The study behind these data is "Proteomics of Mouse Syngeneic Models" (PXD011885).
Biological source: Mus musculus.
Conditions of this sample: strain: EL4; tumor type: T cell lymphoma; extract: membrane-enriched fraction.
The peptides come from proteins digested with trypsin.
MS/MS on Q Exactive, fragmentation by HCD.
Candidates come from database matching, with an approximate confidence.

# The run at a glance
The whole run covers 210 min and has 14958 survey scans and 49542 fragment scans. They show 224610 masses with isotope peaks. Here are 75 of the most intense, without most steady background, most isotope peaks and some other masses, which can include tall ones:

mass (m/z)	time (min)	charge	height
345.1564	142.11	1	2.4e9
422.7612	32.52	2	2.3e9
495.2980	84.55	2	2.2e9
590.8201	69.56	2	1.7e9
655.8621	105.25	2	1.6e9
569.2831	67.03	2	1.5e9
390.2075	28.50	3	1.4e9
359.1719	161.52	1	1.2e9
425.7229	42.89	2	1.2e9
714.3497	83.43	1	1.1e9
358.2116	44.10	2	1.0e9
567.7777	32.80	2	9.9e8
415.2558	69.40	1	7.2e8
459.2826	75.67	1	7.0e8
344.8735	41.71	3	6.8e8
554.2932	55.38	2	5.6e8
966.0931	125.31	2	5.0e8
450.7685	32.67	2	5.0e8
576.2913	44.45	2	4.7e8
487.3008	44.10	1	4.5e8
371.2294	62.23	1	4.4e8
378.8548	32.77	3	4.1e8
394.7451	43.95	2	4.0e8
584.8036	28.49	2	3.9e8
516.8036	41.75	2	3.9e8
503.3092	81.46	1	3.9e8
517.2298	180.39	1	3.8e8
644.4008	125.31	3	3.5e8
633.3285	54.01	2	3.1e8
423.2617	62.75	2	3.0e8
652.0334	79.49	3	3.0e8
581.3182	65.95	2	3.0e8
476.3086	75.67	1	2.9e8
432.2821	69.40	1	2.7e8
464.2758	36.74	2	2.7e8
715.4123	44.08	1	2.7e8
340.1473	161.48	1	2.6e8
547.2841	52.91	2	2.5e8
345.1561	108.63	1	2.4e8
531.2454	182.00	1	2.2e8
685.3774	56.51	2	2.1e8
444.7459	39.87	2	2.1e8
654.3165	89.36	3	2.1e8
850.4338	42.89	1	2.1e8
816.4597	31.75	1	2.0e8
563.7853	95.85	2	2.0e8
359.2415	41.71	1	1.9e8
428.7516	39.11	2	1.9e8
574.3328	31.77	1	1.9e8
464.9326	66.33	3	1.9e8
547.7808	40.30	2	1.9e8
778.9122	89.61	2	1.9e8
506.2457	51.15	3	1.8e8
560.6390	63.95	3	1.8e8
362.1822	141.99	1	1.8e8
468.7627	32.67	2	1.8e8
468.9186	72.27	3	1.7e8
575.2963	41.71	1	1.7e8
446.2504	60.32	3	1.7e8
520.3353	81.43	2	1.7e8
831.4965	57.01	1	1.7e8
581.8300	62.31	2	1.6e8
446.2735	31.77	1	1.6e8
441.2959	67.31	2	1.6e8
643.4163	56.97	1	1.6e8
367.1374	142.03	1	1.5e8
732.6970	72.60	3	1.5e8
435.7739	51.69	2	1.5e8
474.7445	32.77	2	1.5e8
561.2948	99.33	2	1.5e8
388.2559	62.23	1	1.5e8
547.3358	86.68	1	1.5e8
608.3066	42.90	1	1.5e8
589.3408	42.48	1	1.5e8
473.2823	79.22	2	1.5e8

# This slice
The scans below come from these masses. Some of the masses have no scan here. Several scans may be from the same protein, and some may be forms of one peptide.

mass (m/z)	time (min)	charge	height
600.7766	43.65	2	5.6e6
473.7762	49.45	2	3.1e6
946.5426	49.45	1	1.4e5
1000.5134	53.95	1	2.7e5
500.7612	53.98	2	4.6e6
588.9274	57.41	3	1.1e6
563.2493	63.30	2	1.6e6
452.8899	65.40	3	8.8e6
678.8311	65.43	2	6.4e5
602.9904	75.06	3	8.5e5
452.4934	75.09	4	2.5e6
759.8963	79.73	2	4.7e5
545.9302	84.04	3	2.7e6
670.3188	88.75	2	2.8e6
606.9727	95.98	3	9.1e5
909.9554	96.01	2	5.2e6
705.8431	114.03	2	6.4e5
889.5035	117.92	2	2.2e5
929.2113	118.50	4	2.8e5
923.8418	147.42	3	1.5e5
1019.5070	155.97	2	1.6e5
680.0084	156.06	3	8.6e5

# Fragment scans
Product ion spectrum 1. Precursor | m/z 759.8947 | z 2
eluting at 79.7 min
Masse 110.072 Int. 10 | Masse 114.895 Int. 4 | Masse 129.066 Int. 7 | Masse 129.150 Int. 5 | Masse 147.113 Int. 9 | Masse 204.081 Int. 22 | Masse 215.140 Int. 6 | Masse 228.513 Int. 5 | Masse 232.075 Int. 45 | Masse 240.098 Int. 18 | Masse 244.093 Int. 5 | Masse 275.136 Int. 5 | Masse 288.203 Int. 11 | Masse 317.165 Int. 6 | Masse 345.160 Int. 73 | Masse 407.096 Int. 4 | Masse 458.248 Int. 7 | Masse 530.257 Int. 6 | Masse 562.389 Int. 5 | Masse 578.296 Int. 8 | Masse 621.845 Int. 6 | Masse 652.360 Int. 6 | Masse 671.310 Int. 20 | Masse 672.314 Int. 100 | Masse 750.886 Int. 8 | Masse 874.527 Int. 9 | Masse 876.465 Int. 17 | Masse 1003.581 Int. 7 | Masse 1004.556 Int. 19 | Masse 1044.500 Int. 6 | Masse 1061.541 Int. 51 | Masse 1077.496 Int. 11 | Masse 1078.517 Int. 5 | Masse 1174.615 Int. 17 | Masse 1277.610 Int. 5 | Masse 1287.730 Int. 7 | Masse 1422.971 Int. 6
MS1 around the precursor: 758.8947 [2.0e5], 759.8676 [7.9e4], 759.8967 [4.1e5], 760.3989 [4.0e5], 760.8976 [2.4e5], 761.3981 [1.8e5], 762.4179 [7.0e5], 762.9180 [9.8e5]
Peak identities: 147.113 [y1 +K], 578.296 [y5], 876.465 [y8 +GQL], 1061.541 [y10 +GQ], 1174.615 [y11 +I], 1287.730 [y12 +L], 232.075 [b2 +C[+57.0215]A], 345.160 [b3 +L], 458.248 [b4 +I], 1044.500 [y10-NH3], 204.081 [a2], 317.165 [a3], 750.886 [precursor-H2O++], 215.140 [int. LT]
Peptide call: C[+57.0215]ALIGQGQLTQAMK - highly likely, 90%

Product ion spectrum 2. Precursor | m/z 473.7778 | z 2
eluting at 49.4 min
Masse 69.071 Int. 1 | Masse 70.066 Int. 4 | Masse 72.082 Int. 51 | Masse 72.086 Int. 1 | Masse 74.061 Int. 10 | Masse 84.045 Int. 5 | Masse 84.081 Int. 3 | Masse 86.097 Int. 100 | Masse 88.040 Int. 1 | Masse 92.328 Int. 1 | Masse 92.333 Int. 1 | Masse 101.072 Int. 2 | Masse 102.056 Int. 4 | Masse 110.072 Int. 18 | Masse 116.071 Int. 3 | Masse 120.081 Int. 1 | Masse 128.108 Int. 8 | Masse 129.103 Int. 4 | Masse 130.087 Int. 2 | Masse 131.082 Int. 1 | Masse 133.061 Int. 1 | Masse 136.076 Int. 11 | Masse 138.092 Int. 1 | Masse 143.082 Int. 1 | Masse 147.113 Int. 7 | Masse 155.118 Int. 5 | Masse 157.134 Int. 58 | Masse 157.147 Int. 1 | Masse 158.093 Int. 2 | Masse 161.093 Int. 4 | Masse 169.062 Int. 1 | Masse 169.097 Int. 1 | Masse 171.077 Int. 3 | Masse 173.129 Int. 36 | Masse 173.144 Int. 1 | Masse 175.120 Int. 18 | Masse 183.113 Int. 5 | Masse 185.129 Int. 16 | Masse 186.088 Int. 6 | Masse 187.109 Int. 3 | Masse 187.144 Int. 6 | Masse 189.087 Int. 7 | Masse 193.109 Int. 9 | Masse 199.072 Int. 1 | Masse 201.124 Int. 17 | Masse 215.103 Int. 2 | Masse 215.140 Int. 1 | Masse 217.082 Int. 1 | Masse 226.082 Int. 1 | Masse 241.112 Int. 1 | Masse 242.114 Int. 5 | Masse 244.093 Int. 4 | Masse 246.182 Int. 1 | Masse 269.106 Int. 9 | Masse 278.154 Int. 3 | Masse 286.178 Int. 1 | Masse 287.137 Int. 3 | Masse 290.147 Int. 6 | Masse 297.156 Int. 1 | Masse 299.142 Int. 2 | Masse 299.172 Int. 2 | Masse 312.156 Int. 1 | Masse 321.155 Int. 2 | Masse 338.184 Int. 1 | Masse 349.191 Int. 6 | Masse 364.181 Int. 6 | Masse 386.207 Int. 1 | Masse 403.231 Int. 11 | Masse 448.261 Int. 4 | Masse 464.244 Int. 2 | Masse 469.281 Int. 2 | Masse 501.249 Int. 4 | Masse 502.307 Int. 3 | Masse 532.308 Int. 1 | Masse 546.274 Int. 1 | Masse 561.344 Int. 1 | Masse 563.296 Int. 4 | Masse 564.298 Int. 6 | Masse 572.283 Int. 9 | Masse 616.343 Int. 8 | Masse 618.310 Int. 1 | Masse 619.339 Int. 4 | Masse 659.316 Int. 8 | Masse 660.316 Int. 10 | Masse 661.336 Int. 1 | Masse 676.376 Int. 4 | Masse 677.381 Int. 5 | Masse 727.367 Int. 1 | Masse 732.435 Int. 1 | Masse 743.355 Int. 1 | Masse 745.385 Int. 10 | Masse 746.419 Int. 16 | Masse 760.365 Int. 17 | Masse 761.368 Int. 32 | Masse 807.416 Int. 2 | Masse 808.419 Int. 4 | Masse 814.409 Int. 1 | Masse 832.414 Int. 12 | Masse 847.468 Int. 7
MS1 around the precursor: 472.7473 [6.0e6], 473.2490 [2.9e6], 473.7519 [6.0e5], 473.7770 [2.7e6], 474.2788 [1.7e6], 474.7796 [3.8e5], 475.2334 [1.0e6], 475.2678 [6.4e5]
Peak identities: 147.113 [y1 +K], 278.154 [y2 +M], 349.191 [y3 +A], 448.261 [y4 +V], 561.344 [y5 +I], 746.419 [y7 +GQ], 847.468 [y8 +T], 201.124 [b2 +VT], 386.207 [b4 +GQ], 129.103 [y1-H2O], 130.087 [y1-NH3], 183.113 [b2-H2O], 173.129 [a2], 287.137 [int. TGQ], 299.172 [int. GQI], 72.082 [imm V], 74.061 [imm T], 84.045 [imm Q-NH3], 84.081 [imm K-NH3], 86.097 [imm L/I], 101.072 [imm Q]
Peptide call: VTGQIVAMK - almost certain, 99%

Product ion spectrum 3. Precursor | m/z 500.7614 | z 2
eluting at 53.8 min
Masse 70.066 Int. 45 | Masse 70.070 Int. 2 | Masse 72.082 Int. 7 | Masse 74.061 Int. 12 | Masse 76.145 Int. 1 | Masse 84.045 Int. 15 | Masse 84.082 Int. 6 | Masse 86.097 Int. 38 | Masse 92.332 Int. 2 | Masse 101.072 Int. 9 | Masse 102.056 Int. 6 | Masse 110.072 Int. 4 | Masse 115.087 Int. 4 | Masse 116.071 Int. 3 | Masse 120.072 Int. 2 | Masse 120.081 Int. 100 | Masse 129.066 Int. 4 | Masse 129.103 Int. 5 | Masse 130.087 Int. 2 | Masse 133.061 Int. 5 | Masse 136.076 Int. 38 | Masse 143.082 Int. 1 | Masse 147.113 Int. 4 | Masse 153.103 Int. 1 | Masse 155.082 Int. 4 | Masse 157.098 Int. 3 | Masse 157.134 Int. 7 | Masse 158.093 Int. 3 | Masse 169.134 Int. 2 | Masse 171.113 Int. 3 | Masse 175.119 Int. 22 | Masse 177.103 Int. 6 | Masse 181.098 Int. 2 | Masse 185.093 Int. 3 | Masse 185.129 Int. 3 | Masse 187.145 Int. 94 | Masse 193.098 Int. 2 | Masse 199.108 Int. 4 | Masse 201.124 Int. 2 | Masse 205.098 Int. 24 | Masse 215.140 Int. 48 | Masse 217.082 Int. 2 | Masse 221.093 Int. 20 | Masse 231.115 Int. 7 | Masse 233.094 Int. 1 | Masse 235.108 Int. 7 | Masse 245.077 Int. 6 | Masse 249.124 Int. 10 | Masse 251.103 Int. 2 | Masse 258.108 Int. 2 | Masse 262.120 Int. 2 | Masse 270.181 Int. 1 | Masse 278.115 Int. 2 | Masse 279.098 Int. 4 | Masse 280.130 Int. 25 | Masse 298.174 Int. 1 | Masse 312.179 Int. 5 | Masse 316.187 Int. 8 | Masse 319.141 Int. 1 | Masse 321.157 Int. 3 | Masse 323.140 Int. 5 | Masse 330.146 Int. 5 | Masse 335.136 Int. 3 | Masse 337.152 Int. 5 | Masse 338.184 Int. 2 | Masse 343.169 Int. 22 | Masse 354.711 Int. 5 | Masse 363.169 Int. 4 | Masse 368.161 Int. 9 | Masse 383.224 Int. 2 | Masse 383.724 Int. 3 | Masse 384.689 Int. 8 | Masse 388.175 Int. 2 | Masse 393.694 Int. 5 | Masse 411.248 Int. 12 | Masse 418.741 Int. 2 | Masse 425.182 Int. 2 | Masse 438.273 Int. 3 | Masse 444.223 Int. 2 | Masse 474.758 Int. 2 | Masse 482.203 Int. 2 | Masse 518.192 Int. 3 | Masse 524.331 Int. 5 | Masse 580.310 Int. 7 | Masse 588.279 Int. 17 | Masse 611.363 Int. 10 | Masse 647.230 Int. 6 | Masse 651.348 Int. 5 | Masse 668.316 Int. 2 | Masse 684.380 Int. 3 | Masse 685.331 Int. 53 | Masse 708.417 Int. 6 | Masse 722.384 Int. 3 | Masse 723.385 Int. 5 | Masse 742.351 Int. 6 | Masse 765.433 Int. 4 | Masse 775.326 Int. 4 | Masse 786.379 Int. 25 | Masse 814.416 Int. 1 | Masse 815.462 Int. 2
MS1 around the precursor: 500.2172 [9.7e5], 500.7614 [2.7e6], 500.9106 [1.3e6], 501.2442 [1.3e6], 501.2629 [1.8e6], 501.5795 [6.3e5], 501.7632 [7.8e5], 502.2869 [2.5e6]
Peak identities: 175.119 [y1 +R], 338.184 [y2 +Y], 588.279 [y4 +SY], 685.331 [y5 +P], 343.169 [y5++], 786.379 [y6 +T], 393.694 [y6++], 215.140 [b2 +TL], 316.187 [b3 +T], 158.093 [y1-NH3], 321.157 [y2-NH3], 384.689 [y6-H2O++], 298.174 [b3-H2O], 74.061 [a1], 187.145 [a2], 157.098 [int. PS-CO], 171.113 [int. TP-CO], 181.098 [int. TP-H2O], 185.093 [int. PS], 199.108 [int. TP], 233.094 [int. SY-H2O], 251.103 [int. SY], 70.066 [imm P], 86.097 [imm L/I], 136.076 [imm Y]
Peptide call: TLTPSYYR - almost certain, 99%

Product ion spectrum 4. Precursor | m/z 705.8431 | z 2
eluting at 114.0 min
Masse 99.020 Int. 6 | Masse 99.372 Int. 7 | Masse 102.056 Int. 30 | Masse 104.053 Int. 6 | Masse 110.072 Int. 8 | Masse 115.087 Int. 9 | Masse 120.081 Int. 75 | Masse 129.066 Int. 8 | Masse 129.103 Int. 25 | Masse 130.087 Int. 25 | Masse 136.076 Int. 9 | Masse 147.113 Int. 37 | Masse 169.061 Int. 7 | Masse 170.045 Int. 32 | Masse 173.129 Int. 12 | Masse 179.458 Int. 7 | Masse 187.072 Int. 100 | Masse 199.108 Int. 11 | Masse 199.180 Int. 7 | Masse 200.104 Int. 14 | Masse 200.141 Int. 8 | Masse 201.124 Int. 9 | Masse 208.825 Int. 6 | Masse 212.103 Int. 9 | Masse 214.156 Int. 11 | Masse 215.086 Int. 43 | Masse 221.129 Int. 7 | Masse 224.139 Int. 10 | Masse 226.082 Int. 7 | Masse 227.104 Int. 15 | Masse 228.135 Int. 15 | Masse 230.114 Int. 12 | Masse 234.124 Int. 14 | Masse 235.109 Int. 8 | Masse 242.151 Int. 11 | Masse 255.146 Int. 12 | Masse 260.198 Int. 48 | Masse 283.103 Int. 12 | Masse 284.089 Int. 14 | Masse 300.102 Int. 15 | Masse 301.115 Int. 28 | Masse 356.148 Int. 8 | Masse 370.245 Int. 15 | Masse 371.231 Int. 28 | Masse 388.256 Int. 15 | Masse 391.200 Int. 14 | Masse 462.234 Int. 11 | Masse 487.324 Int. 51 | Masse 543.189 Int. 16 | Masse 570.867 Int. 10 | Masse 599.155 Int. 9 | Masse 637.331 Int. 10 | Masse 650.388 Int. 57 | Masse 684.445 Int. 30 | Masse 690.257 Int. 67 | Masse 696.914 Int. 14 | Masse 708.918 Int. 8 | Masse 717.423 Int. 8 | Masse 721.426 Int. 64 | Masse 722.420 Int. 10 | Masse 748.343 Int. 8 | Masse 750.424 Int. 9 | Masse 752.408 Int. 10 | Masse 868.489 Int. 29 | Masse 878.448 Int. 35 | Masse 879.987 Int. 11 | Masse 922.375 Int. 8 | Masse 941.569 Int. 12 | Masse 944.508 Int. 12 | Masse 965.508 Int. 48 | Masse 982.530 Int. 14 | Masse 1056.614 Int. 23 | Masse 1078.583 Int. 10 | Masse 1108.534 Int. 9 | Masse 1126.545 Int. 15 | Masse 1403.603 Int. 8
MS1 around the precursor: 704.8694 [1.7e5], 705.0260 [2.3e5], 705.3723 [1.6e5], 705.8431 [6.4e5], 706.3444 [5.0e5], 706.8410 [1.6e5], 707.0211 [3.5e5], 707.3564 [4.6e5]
Peak identities: 147.113 [y1 +K], 260.198 [y2 +I], 388.256 [y3 +Q], 487.324 [y4 +V], 650.388 [y5 +Y], 721.426 [y6 +A], 868.489 [y7 +F], 982.530 [y8 +N], 300.102 [b3 +C[+39.9949]VG], 543.189 [b5 +EN], 690.257 [b6 +F], 129.103 [y1-H2O], 130.087 [y1-NH3], 370.245 [y3-H2O], 371.231 [y3-NH3], 965.508 [y8-NH3], 215.086 [a2], 169.061 [int. GE-H2O], 187.072 [int. GE], 200.141 [int. VQ-CO], 214.156 [int. QI-CO], 228.135 [int. VQ], 235.109 [int. AY], 242.151 [int. QI], 283.103 [int. GEN-H2O], 301.115 [int. GEN], 391.200 [int. YVQ], 462.234 [int. AYVQ], 102.056 [imm E], 120.081 [imm F], 136.076 [imm Y]
Peptide call: C[+39.9949]VGENFAYVQIK - more likely than not, 70%

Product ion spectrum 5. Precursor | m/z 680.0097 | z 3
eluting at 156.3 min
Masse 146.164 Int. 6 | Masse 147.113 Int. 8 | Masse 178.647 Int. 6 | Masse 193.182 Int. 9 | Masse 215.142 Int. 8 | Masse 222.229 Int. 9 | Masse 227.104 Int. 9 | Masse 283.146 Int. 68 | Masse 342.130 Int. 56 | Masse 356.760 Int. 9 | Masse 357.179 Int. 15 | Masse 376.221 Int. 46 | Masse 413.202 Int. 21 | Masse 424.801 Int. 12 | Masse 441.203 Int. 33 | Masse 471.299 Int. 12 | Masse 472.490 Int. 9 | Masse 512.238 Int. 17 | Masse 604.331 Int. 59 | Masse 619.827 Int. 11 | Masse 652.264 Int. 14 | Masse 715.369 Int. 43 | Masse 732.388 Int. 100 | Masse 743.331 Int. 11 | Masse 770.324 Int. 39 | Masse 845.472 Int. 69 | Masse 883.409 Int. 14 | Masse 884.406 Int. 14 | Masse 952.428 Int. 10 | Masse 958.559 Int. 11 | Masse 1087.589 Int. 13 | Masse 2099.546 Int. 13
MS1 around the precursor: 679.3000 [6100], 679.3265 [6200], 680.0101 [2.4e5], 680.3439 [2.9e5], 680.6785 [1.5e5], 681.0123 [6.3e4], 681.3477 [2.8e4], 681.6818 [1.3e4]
Peak identities: 147.113 [y1 +K], 376.221 [y3 +TQ], 604.331 [y5 +DI], 732.388 [y6 +Q], 845.472 [y7 +I], 958.559 [y8 +L], 1087.589 [y9 +E], 652.264 [b5], 471.299 [y4-H2O], 715.369 [y6-NH3], 283.146 [a2], 227.104 [int. PE], 342.130 [int. PED], 357.179 [int. IQD], 441.203 [int. PEDV], 512.238 [int. PEDVA]
Peptide call: FYPEDVAEELIQDITQK - almost certain, 99%

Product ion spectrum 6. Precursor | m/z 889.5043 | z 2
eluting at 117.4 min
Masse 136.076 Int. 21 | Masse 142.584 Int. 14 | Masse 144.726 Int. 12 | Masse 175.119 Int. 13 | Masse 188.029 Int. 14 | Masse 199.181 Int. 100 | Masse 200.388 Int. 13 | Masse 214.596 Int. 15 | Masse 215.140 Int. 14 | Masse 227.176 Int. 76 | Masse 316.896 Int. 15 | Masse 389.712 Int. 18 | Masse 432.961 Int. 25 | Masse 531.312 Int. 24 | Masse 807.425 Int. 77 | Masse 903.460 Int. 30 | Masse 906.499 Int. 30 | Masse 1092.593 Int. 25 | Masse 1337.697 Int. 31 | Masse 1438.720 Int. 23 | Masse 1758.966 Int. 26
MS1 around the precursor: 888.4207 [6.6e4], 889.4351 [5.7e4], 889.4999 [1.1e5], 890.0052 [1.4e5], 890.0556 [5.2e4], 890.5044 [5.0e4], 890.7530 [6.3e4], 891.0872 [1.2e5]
Peak identities: 531.312 [y5], 807.425 [y7 +FE], 906.499 [y8 +V], 1092.593 [y10 +SV], 1337.697 [y13 +SSA], 1438.720 [y14 +T], 227.176 [b2 +LI], 199.181 [a2], 215.140 [int. LT]
Peptide call: LILTSSASVVFEGVDIK - highly likely, 90%

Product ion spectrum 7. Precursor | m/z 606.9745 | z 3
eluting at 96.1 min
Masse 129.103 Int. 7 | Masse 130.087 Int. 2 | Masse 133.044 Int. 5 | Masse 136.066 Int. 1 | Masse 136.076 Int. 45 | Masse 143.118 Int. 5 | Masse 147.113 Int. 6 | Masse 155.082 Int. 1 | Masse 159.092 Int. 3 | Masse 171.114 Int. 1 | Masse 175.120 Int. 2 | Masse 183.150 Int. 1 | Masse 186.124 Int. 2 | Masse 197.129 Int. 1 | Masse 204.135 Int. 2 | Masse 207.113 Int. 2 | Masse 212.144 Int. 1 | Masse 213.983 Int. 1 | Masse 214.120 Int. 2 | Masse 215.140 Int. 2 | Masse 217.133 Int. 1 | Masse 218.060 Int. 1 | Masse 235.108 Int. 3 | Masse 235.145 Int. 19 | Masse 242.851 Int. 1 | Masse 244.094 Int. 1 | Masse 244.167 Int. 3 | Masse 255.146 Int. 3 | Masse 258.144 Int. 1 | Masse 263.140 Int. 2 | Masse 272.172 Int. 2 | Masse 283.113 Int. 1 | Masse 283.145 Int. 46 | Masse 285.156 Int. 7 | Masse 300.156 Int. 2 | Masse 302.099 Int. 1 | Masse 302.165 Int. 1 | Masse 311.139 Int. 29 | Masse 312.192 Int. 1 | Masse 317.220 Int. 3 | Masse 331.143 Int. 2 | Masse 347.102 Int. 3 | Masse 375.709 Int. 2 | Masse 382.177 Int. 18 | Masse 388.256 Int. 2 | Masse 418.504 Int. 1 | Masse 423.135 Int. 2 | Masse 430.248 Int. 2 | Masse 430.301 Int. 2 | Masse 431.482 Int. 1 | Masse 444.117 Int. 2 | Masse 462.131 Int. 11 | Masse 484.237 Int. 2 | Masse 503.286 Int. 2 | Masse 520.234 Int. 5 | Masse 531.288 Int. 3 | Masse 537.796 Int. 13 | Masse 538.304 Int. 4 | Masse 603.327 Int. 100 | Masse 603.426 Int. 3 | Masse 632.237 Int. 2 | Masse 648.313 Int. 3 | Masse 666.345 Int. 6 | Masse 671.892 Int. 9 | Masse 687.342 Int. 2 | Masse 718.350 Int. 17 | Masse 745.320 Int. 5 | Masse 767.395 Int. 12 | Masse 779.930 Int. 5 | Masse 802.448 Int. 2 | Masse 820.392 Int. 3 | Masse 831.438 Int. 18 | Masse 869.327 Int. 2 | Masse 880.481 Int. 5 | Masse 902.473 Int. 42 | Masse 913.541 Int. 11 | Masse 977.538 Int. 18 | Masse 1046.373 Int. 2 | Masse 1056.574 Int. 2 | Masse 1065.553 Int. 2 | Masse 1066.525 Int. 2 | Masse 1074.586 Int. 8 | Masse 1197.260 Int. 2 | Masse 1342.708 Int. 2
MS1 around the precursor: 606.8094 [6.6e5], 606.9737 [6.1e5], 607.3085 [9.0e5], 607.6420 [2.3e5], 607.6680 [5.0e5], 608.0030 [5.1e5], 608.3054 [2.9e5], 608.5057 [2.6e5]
Peak identities: 147.113 [y1 +K], 388.256 [y3 +QL], 503.286 [y4 +D], 666.345 [y5 +Y], 767.395 [y6 +T], 880.481 [y7 +L], 977.538 [y8 +P], 1074.586 [y9 +P], 537.796 [y9++], 171.114 [b2 +AV], 331.143 [b3 +C[+57.0215]], 632.237 [b6 +GED], 745.320 [b7 +L], 129.103 [y1-H2O], 130.087 [y1-NH3], 1056.574 [y9-H2O], 143.118 [a2], 302.099 [int. GED], 312.192 [int. PLT], 347.102 [int. C[+57.0215]GE], 462.131 [int. C[+57.0215]GED], 133.044 [imm C(cam)], 136.076 [imm Y]
Peptide call: AVC[+57.0215]GEDLPPLTYDQLK - almost certain, 99%

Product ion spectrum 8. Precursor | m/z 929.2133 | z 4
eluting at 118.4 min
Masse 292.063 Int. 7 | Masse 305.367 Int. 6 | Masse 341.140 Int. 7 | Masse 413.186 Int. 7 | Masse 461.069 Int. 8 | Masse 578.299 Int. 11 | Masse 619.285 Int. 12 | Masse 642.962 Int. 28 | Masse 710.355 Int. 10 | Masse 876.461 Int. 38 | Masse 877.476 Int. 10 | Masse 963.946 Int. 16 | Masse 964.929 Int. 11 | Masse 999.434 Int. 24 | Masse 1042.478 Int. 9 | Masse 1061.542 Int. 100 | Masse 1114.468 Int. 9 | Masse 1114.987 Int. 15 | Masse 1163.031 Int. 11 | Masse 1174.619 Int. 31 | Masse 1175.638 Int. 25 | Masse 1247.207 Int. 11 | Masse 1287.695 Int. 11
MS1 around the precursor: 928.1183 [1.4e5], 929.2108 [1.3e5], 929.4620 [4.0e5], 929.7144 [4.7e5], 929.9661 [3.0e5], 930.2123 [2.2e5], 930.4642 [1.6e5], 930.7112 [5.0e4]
Compared with scan 1, the neutral mass is about 2195.05 Da heavier. Shared peaks include that scan's y5, y8, y10 and y11.
Peak identities: 578.299 [y5], 876.461 [y8 +GQL], 1061.542 [y10 +GQ], 1174.619 [y11 +I], 1287.695 [y12 +L]
Peptide call: VVPENLGLQEGTHELC[+57.0215]YNAAC[+57.0215]ALIGQGQLTQAMK - about even, 60%

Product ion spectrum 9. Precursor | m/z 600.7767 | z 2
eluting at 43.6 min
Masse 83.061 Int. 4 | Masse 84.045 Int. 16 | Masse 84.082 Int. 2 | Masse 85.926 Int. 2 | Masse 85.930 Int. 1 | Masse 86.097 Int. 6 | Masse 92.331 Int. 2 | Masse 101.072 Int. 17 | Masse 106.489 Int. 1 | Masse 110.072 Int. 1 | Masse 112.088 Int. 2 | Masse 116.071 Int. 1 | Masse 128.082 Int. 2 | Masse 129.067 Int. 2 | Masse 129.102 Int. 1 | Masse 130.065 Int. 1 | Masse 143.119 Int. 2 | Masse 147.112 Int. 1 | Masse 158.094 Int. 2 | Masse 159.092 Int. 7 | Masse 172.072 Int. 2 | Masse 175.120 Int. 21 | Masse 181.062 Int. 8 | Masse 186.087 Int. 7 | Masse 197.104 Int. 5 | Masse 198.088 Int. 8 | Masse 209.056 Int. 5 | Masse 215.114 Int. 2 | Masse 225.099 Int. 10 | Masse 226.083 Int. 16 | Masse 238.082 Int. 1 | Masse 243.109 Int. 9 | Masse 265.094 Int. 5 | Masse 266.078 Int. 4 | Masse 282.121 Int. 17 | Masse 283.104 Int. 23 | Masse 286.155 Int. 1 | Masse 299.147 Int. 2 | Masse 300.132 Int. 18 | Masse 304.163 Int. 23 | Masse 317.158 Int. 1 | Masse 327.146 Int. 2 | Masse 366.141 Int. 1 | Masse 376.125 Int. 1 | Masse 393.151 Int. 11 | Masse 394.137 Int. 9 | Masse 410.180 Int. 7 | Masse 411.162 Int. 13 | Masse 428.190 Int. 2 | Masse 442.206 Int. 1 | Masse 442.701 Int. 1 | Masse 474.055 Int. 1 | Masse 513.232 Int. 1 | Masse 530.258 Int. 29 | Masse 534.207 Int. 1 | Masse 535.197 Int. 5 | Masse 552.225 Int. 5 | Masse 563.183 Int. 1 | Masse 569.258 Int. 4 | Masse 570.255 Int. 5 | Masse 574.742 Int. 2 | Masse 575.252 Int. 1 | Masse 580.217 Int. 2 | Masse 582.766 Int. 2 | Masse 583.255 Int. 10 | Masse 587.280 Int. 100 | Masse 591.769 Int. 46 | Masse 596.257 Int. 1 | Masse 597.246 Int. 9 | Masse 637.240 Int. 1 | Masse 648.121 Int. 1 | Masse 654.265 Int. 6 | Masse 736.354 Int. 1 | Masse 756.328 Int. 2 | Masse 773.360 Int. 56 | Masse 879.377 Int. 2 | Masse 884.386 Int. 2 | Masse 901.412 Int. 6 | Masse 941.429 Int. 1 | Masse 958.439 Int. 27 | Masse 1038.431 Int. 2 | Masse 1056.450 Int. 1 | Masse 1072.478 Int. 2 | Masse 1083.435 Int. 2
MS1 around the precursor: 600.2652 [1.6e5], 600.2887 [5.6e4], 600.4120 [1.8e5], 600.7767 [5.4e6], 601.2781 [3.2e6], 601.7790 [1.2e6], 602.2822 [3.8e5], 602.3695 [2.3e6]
Peak identities: 175.120 [y1 +R], 304.163 [y2 +E], 530.258 [y4 +PE], 587.280 [y5 +G], 773.360 [y6 +W], 901.412 [y7 +Q], 958.439 [y8 +G], 1072.478 [y9 +N], 243.109 [b2 +QN], 300.132 [b3 +G], 428.190 [b4 +Q], 158.094 [y1-NH3], 286.155 [y2-H2O], 513.232 [y4-NH3], 570.255 [y5-NH3], 756.328 [y6-NH3], 884.386 [y7-NH3], 442.206 [y7-H2O++], 442.701 [y7-NH3++], 225.099 [b2-H2O], 226.083 [b2-NH3], 282.121 [b3-H2O], 283.104 [b3-NH3], 410.180 [b4-H2O], 411.162 [b4-NH3], 596.257 [b5-H2O], 597.246 [b5-NH3], 654.265 [b6-NH3], 879.377 [b8-H2O], 101.072 [a1], 215.114 [a2], 591.769 [precursor-H2O++], 172.072 [int. NG], 186.087 [int. GQ], 84.045 [imm E-H2O], 112.088 [imm R-NH3], 159.092 [imm W]
Peptide call: QNGQWGPEER - almost certain, 99%

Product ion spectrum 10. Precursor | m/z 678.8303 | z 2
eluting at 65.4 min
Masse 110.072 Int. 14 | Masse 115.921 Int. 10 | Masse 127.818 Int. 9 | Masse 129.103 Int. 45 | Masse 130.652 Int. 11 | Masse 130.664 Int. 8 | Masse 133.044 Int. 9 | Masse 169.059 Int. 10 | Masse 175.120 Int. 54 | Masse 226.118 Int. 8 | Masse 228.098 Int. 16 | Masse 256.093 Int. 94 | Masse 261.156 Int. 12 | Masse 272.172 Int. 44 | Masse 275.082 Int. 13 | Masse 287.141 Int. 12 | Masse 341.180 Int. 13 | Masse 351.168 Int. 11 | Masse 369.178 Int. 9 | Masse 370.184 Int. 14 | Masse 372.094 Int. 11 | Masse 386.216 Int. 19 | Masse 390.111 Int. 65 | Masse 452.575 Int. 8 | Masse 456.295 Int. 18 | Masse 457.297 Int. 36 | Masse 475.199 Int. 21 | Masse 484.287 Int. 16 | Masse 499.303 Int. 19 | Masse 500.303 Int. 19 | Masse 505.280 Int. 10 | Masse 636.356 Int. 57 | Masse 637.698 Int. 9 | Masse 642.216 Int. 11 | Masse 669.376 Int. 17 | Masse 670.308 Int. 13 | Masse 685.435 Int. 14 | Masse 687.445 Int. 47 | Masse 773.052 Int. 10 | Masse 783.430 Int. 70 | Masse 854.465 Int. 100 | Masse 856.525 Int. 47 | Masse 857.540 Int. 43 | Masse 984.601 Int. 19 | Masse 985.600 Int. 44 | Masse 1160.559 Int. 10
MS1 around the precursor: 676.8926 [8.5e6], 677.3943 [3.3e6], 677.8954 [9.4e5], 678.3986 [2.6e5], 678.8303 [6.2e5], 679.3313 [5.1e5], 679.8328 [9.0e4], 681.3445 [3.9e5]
Peak identities: 175.120 [y1 +R], 272.172 [y2 +P], 386.216 [y3 +N], 499.303 [y4 +L], 636.356 [y5 +H], 783.430 [y6 +F], 854.465 [y7 +A], 275.082 [b3 +C[+57.0215]GG], 390.111 [b4 +D], 372.094 [b4-H2O], 133.044 [a1], 670.308 [precursor-NH3++], 110.072 [imm H]
Peptide call: C[+57.0215]GGDIAFHLNPR - almost certain, 99%

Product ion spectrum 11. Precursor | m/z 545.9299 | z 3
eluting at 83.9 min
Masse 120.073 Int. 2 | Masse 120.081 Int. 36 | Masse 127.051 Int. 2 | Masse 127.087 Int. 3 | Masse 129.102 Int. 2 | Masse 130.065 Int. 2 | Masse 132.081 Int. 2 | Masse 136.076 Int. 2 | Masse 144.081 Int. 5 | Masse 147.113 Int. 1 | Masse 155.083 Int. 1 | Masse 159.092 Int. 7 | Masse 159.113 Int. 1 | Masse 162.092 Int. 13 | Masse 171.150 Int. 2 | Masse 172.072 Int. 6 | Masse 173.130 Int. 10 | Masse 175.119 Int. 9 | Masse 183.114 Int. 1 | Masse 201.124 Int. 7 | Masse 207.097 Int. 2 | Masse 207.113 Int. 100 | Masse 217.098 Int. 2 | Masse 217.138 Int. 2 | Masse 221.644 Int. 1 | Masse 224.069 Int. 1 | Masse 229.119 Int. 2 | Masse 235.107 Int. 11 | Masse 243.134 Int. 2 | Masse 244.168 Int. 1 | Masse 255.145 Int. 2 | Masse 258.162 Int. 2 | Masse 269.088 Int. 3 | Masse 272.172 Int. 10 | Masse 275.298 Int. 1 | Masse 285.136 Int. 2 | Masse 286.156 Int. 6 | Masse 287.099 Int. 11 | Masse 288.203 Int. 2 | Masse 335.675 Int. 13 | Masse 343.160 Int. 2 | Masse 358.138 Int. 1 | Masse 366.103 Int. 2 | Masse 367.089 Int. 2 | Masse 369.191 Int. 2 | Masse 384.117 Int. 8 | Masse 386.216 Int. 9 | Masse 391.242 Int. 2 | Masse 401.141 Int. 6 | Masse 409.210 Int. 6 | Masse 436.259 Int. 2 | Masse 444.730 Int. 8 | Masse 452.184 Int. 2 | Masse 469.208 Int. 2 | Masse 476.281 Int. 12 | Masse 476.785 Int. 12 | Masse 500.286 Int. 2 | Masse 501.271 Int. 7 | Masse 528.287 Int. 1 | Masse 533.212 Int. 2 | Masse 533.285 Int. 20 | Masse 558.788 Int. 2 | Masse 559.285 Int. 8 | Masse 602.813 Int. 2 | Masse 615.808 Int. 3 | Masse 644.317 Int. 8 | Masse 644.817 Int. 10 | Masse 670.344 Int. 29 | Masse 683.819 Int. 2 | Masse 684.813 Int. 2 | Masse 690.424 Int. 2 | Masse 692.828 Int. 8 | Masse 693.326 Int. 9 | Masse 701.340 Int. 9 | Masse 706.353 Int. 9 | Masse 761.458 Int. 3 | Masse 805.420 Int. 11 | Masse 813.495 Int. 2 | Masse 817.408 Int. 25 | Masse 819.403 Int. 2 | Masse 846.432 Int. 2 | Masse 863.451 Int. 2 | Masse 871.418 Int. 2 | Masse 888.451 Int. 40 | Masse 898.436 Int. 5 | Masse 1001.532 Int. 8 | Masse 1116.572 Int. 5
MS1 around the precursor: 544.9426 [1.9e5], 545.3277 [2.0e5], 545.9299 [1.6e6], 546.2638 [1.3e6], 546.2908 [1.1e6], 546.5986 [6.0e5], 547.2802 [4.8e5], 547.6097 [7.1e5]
Peak identities: 175.119 [y1 +R], 272.172 [y2 +P], 386.216 [y3 +N], 533.285 [y4 +F], 670.344 [y5 +H], 335.675 [y5++], 817.408 [y6 +F], 409.210 [y6++], 888.451 [y7 +A], 444.730 [y7++], 1001.532 [y8 +I], 501.271 [y8++], 558.788 [y9++ +D], 615.808 [y10++ +N], 644.317 [y11++ +G], 701.340 [y12++ +N], 235.107 [b2 +SF], 255.145 [y2-NH3], 369.191 [y3-NH3], 871.418 [y7-NH3], 692.828 [y12-NH3++], 217.098 [b2-H2O], 207.113 [a2], 172.072 [int. NG], 201.124 [int. DI-CO], 229.119 [int. DI], 285.136 [int. FH], 287.099 [int. GND], 343.160 [int. NDI], 401.141 [int. NGND], 120.081 [imm F], 644.817 [y11++ isotope], 693.326 [y12-NH3++ isotope]
Peptide call: SFNGNDIAFHFNPR - almost certain, 99%

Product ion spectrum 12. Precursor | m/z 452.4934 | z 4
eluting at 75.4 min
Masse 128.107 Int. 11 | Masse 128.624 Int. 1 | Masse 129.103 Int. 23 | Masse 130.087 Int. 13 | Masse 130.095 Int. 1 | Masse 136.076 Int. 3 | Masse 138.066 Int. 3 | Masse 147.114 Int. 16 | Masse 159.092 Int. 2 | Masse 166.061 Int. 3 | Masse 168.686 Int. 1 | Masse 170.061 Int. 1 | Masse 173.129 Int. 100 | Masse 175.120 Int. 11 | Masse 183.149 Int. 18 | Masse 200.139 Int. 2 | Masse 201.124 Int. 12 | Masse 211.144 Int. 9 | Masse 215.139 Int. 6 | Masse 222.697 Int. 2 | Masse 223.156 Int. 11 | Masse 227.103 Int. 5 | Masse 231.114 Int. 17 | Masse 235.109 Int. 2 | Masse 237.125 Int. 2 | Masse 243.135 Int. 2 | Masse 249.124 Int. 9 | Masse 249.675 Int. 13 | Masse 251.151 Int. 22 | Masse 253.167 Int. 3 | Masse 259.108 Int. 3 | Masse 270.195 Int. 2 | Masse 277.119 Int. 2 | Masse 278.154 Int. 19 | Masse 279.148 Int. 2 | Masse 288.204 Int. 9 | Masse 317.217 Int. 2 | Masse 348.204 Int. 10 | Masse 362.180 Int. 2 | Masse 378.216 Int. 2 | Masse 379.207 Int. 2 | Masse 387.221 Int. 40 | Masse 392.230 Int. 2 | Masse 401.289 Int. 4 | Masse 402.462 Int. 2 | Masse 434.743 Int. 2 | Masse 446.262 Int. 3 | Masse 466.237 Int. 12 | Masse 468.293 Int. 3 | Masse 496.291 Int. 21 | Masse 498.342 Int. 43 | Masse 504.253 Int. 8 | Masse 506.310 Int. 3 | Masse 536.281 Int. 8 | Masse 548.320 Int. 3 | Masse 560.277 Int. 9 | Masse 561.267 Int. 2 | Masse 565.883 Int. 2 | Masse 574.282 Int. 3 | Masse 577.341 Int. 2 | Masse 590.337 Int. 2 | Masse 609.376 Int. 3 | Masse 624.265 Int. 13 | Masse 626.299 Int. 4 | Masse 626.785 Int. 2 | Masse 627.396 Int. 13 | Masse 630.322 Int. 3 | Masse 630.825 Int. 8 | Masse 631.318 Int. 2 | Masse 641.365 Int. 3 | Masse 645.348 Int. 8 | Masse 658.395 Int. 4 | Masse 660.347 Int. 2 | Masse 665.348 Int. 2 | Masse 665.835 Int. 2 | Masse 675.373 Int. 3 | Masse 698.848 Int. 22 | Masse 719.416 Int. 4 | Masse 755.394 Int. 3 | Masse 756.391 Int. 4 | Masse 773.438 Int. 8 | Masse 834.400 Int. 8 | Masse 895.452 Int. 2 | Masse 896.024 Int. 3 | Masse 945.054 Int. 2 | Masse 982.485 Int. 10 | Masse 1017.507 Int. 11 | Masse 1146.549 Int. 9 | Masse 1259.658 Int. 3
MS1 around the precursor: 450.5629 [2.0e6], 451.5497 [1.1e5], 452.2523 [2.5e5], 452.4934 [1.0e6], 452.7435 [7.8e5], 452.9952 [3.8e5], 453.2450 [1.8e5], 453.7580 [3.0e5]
Peak identities: 147.114 [y1 +K], 278.154 [y2 +M], 504.253 [y4 +PE], 660.347 [y5 +R], 773.438 [y6 +I], 387.221 [y6++], 1017.507 [y8 +ED], 1146.549 [y9 +E], 630.322 [y10++ +L], 698.848 [y11++ +H], 466.237 [y11+++], 755.394 [y12++ +L], 536.281 [y13+++ +P], 402.462 [y13++++], 201.124 [b2 +TV], 548.320 [b5 +PLH], 129.103 [y1-H2O], 130.087 [y1-NH3], 378.216 [y6-H2O++], 756.391 [b13-H2O++], 173.129 [a2], 183.149 [int. PL-CO], 211.144 [int. PL], 215.139 [int. LE-CO], 223.156 [int. LH-CO], 227.103 [int. PE], 243.135 [int. LE], 251.151 [int. LH], 270.195 [int. IR], 348.204 [int. PLH], 496.291 [int. IRPE]
Peptide call: TVPLHLEEDIRPEMK - almost certain, 99%

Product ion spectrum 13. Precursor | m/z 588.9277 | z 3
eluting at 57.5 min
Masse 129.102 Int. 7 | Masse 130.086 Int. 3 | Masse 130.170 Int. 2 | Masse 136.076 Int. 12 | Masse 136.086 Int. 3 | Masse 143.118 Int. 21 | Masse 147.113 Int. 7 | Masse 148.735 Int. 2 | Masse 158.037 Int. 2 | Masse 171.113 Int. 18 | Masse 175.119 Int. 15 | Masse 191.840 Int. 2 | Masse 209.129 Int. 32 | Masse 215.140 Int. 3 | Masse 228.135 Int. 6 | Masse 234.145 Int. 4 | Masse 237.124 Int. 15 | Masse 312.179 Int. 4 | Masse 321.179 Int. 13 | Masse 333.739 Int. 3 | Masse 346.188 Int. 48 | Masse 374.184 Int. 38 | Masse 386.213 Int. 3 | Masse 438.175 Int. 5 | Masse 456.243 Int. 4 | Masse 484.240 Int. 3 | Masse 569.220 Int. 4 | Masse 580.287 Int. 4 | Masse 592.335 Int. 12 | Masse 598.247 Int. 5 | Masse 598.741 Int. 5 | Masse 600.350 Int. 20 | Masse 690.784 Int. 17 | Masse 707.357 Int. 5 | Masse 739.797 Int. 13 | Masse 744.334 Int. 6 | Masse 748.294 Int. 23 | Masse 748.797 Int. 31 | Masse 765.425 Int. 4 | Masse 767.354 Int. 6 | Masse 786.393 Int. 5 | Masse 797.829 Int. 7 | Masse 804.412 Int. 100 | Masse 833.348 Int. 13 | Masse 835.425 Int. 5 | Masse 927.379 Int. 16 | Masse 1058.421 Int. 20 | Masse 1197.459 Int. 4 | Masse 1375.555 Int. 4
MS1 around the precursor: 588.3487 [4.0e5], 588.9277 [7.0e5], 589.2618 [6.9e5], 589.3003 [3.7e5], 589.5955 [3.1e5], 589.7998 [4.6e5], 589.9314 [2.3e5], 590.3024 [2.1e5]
Peak identities: 175.119 [y1 +R], 312.179 [y2 +H], 767.354 [y5 +EYY], 927.379 [y6 +C[+57.0215]], 1058.421 [y7 +M], 598.247 [y8++ +H], 690.784 [y10++ +GQ], 748.294 [y11++ +N[+0.9840]], 797.829 [y12++ +V], 833.348 [y13++ +A], 171.113 [b2 +VA], 707.357 [b7], 143.118 [a2], 438.175 [int. N[+0.9840]GQH], 136.076 [imm Y], 748.797 [y11++ isotope]
Peptide call: VAVN[+0.9840]GQHMC[+57.0215]EYYHR - almost certain, 99%

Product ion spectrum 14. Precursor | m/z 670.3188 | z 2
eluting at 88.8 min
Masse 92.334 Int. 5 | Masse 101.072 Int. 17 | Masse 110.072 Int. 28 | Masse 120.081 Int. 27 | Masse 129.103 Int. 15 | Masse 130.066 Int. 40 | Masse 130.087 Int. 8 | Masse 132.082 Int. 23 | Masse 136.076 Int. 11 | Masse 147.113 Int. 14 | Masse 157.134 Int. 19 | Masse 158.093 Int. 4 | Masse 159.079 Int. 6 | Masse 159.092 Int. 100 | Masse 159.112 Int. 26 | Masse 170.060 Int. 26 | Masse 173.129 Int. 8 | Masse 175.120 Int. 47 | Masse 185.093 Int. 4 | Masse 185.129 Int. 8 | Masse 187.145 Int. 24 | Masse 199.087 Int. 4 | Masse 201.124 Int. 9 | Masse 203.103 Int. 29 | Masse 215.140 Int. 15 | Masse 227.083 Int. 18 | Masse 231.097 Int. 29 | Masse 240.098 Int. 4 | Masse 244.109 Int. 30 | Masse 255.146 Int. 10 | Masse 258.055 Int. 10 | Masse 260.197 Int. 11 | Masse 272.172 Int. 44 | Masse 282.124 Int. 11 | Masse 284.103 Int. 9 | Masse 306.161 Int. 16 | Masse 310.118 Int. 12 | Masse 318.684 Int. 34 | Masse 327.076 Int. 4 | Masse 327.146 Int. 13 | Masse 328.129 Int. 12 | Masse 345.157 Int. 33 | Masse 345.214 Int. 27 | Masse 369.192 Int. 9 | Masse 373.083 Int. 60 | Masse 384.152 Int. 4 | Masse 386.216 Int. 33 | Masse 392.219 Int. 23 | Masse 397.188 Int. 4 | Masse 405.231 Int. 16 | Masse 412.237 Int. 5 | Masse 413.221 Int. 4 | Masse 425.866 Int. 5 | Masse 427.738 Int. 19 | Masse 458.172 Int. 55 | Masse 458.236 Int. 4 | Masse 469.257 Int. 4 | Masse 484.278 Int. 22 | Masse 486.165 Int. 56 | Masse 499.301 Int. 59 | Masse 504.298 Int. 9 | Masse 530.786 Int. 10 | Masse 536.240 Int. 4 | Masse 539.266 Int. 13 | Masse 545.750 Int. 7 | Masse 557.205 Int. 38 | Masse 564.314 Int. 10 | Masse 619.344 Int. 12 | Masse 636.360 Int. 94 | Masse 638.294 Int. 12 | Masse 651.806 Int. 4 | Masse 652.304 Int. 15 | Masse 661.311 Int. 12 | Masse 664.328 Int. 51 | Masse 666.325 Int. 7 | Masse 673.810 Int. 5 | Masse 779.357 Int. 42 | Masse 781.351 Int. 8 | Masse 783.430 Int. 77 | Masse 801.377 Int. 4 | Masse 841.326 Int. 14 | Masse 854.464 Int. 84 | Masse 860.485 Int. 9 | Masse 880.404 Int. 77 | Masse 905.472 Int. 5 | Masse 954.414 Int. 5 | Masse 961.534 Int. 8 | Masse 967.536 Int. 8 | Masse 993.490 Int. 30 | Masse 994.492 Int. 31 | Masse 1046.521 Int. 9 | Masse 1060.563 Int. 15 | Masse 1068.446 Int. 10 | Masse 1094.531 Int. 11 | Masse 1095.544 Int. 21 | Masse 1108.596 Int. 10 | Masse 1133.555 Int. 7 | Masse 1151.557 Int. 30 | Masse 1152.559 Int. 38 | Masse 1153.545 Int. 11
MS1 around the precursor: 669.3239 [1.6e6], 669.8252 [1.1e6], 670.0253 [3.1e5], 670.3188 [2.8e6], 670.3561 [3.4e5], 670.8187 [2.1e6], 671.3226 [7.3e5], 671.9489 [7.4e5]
Relative to scan 10, this peptide measures about 17.02 Da lighter. Recurring here: that scan's y1, y2, y3, y4, y5, y6 and y7. Shifted by that mass: scan 10's b3 to 258.055, b4 to 373.083.
Peak identities: 175.120 [y1 +R], 272.172 [y2 +P], 386.216 [y3 +N], 499.301 [y4 +L], 636.360 [y5 +H], 783.430 [y6 +F], 392.219 [y6++], 854.464 [y7 +A], 427.738 [y7++], 484.278 [y8++ +I], 258.055 [b3 +C[+39.9949]GG], 373.083 [b4 +D], 486.165 [b5 +I], 557.205 [b6 +A], 841.326 [b8 +FH], 954.414 [b9 +L], 158.093 [y1-NH3], 255.146 [y2-NH3], 369.192 [y3-NH3], 458.172 [a5], 661.311 [precursor-H2O++], 469.257 [int. IAFH], 110.072 [imm H], 120.081 [imm F]
Peptide call: C[+39.9949]GGDIAFHLNPR - more likely than not, 70%

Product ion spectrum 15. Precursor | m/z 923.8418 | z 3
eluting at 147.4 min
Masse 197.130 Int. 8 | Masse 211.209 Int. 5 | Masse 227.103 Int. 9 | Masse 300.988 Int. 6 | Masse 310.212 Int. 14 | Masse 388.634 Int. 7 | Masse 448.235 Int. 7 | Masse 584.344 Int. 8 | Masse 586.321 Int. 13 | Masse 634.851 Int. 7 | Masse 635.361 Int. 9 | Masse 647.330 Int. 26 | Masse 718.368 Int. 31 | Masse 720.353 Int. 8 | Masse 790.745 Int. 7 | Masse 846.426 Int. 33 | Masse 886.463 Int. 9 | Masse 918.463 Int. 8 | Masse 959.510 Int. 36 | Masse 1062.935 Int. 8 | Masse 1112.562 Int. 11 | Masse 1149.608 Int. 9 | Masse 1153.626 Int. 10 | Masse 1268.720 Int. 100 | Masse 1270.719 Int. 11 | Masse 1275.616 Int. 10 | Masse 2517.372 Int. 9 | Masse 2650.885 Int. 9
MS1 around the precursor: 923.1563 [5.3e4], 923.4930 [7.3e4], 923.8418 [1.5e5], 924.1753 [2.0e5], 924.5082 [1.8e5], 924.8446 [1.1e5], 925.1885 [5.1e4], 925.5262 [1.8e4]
Peak identities: 448.235 [y3 +LC[+57.0215]R], 647.330 [y5 +AQ], 718.368 [y6 +A], 846.426 [y7 +Q], 959.510 [y8 +I], 1268.720 [y11 +PVL], 584.344 [b6], 886.463 [b9 +SQS], 1112.562 [b11 +PE], 1275.616 [b12 +Y], 197.130 [int. PV], 227.103 [int. PE], 310.212 [int. LPV]
Peptide call: IAASLQSQSPEYLLPVLIQAAQLC[+57.0215]R - highly likely, 90%

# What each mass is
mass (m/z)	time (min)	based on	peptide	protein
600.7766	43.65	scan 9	QNGQWGPEER	Lgals9
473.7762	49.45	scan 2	VTGQIVAMK	Cdk1
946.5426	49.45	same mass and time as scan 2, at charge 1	VTGQIVAMK	Cdk1
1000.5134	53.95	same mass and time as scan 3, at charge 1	TLTPSYYR	Rab18
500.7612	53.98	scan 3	TLTPSYYR	Rab18
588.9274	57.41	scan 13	VAVN[+0.9840]GQHMC[+57.0215]EYYHR	Lgals9
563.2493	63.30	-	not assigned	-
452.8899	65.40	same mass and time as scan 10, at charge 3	C[+57.0215]GGDIAFHLNPR	Lgals9
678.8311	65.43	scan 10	C[+57.0215]GGDIAFHLNPR	Lgals9
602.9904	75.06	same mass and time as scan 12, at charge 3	TVPLHLEEDIRPEMK	Scd1
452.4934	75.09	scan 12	TVPLHLEEDIRPEMK	Scd1
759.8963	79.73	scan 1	C[+57.0215]ALIGQGQLTQAMK	Srp72
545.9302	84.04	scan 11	SFNGNDIAFHFNPR	Lgals9
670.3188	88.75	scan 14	C[+39.9949]GGDIAFHLNPR (uncertain)	Lgals9, if the peptide is right
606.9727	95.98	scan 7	AVC[+57.0215]GEDLPPLTYDQLK	Cyp51a1
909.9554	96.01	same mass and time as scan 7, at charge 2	AVC[+57.0215]GEDLPPLTYDQLK	Cyp51a1
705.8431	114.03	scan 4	C[+39.9949]VGENFAYVQIK (uncertain)	Cyp51a1, if the peptide is right
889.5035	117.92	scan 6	LILTSSASVVFEGVDIK	Nsdhl
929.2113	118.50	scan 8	VVPENLGLQEGTHELC[+57.0215]YNAAC[+57.0215]ALIGQGQLTQAMK (uncertain)	Srp72, if the peptide is right
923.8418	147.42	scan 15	IAASLQSQSPEYLLPVLIQAAQLC[+57.0215]R	Srp72
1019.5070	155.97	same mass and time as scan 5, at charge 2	FYPEDVAEELIQDITQK	Ezr
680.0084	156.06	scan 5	FYPEDVAEELIQDITQK	Ezr

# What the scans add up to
- Scans 1 and 15: 2 peptides of Signal recognition particle subunit SRP72 (Srp72, F8VQC1). These scans cover residues 184-197 and 326-350 of its 671 residues. Scan 8 may belong here too.
- Scans 9, 10, 11 and 13: 4 peptides of Galectin-9 (Lgals9, O08573). These scans cover residues 51-64, 77-86, 258-269 and 317-330 of its 353 residues. Scan 14 may belong here too.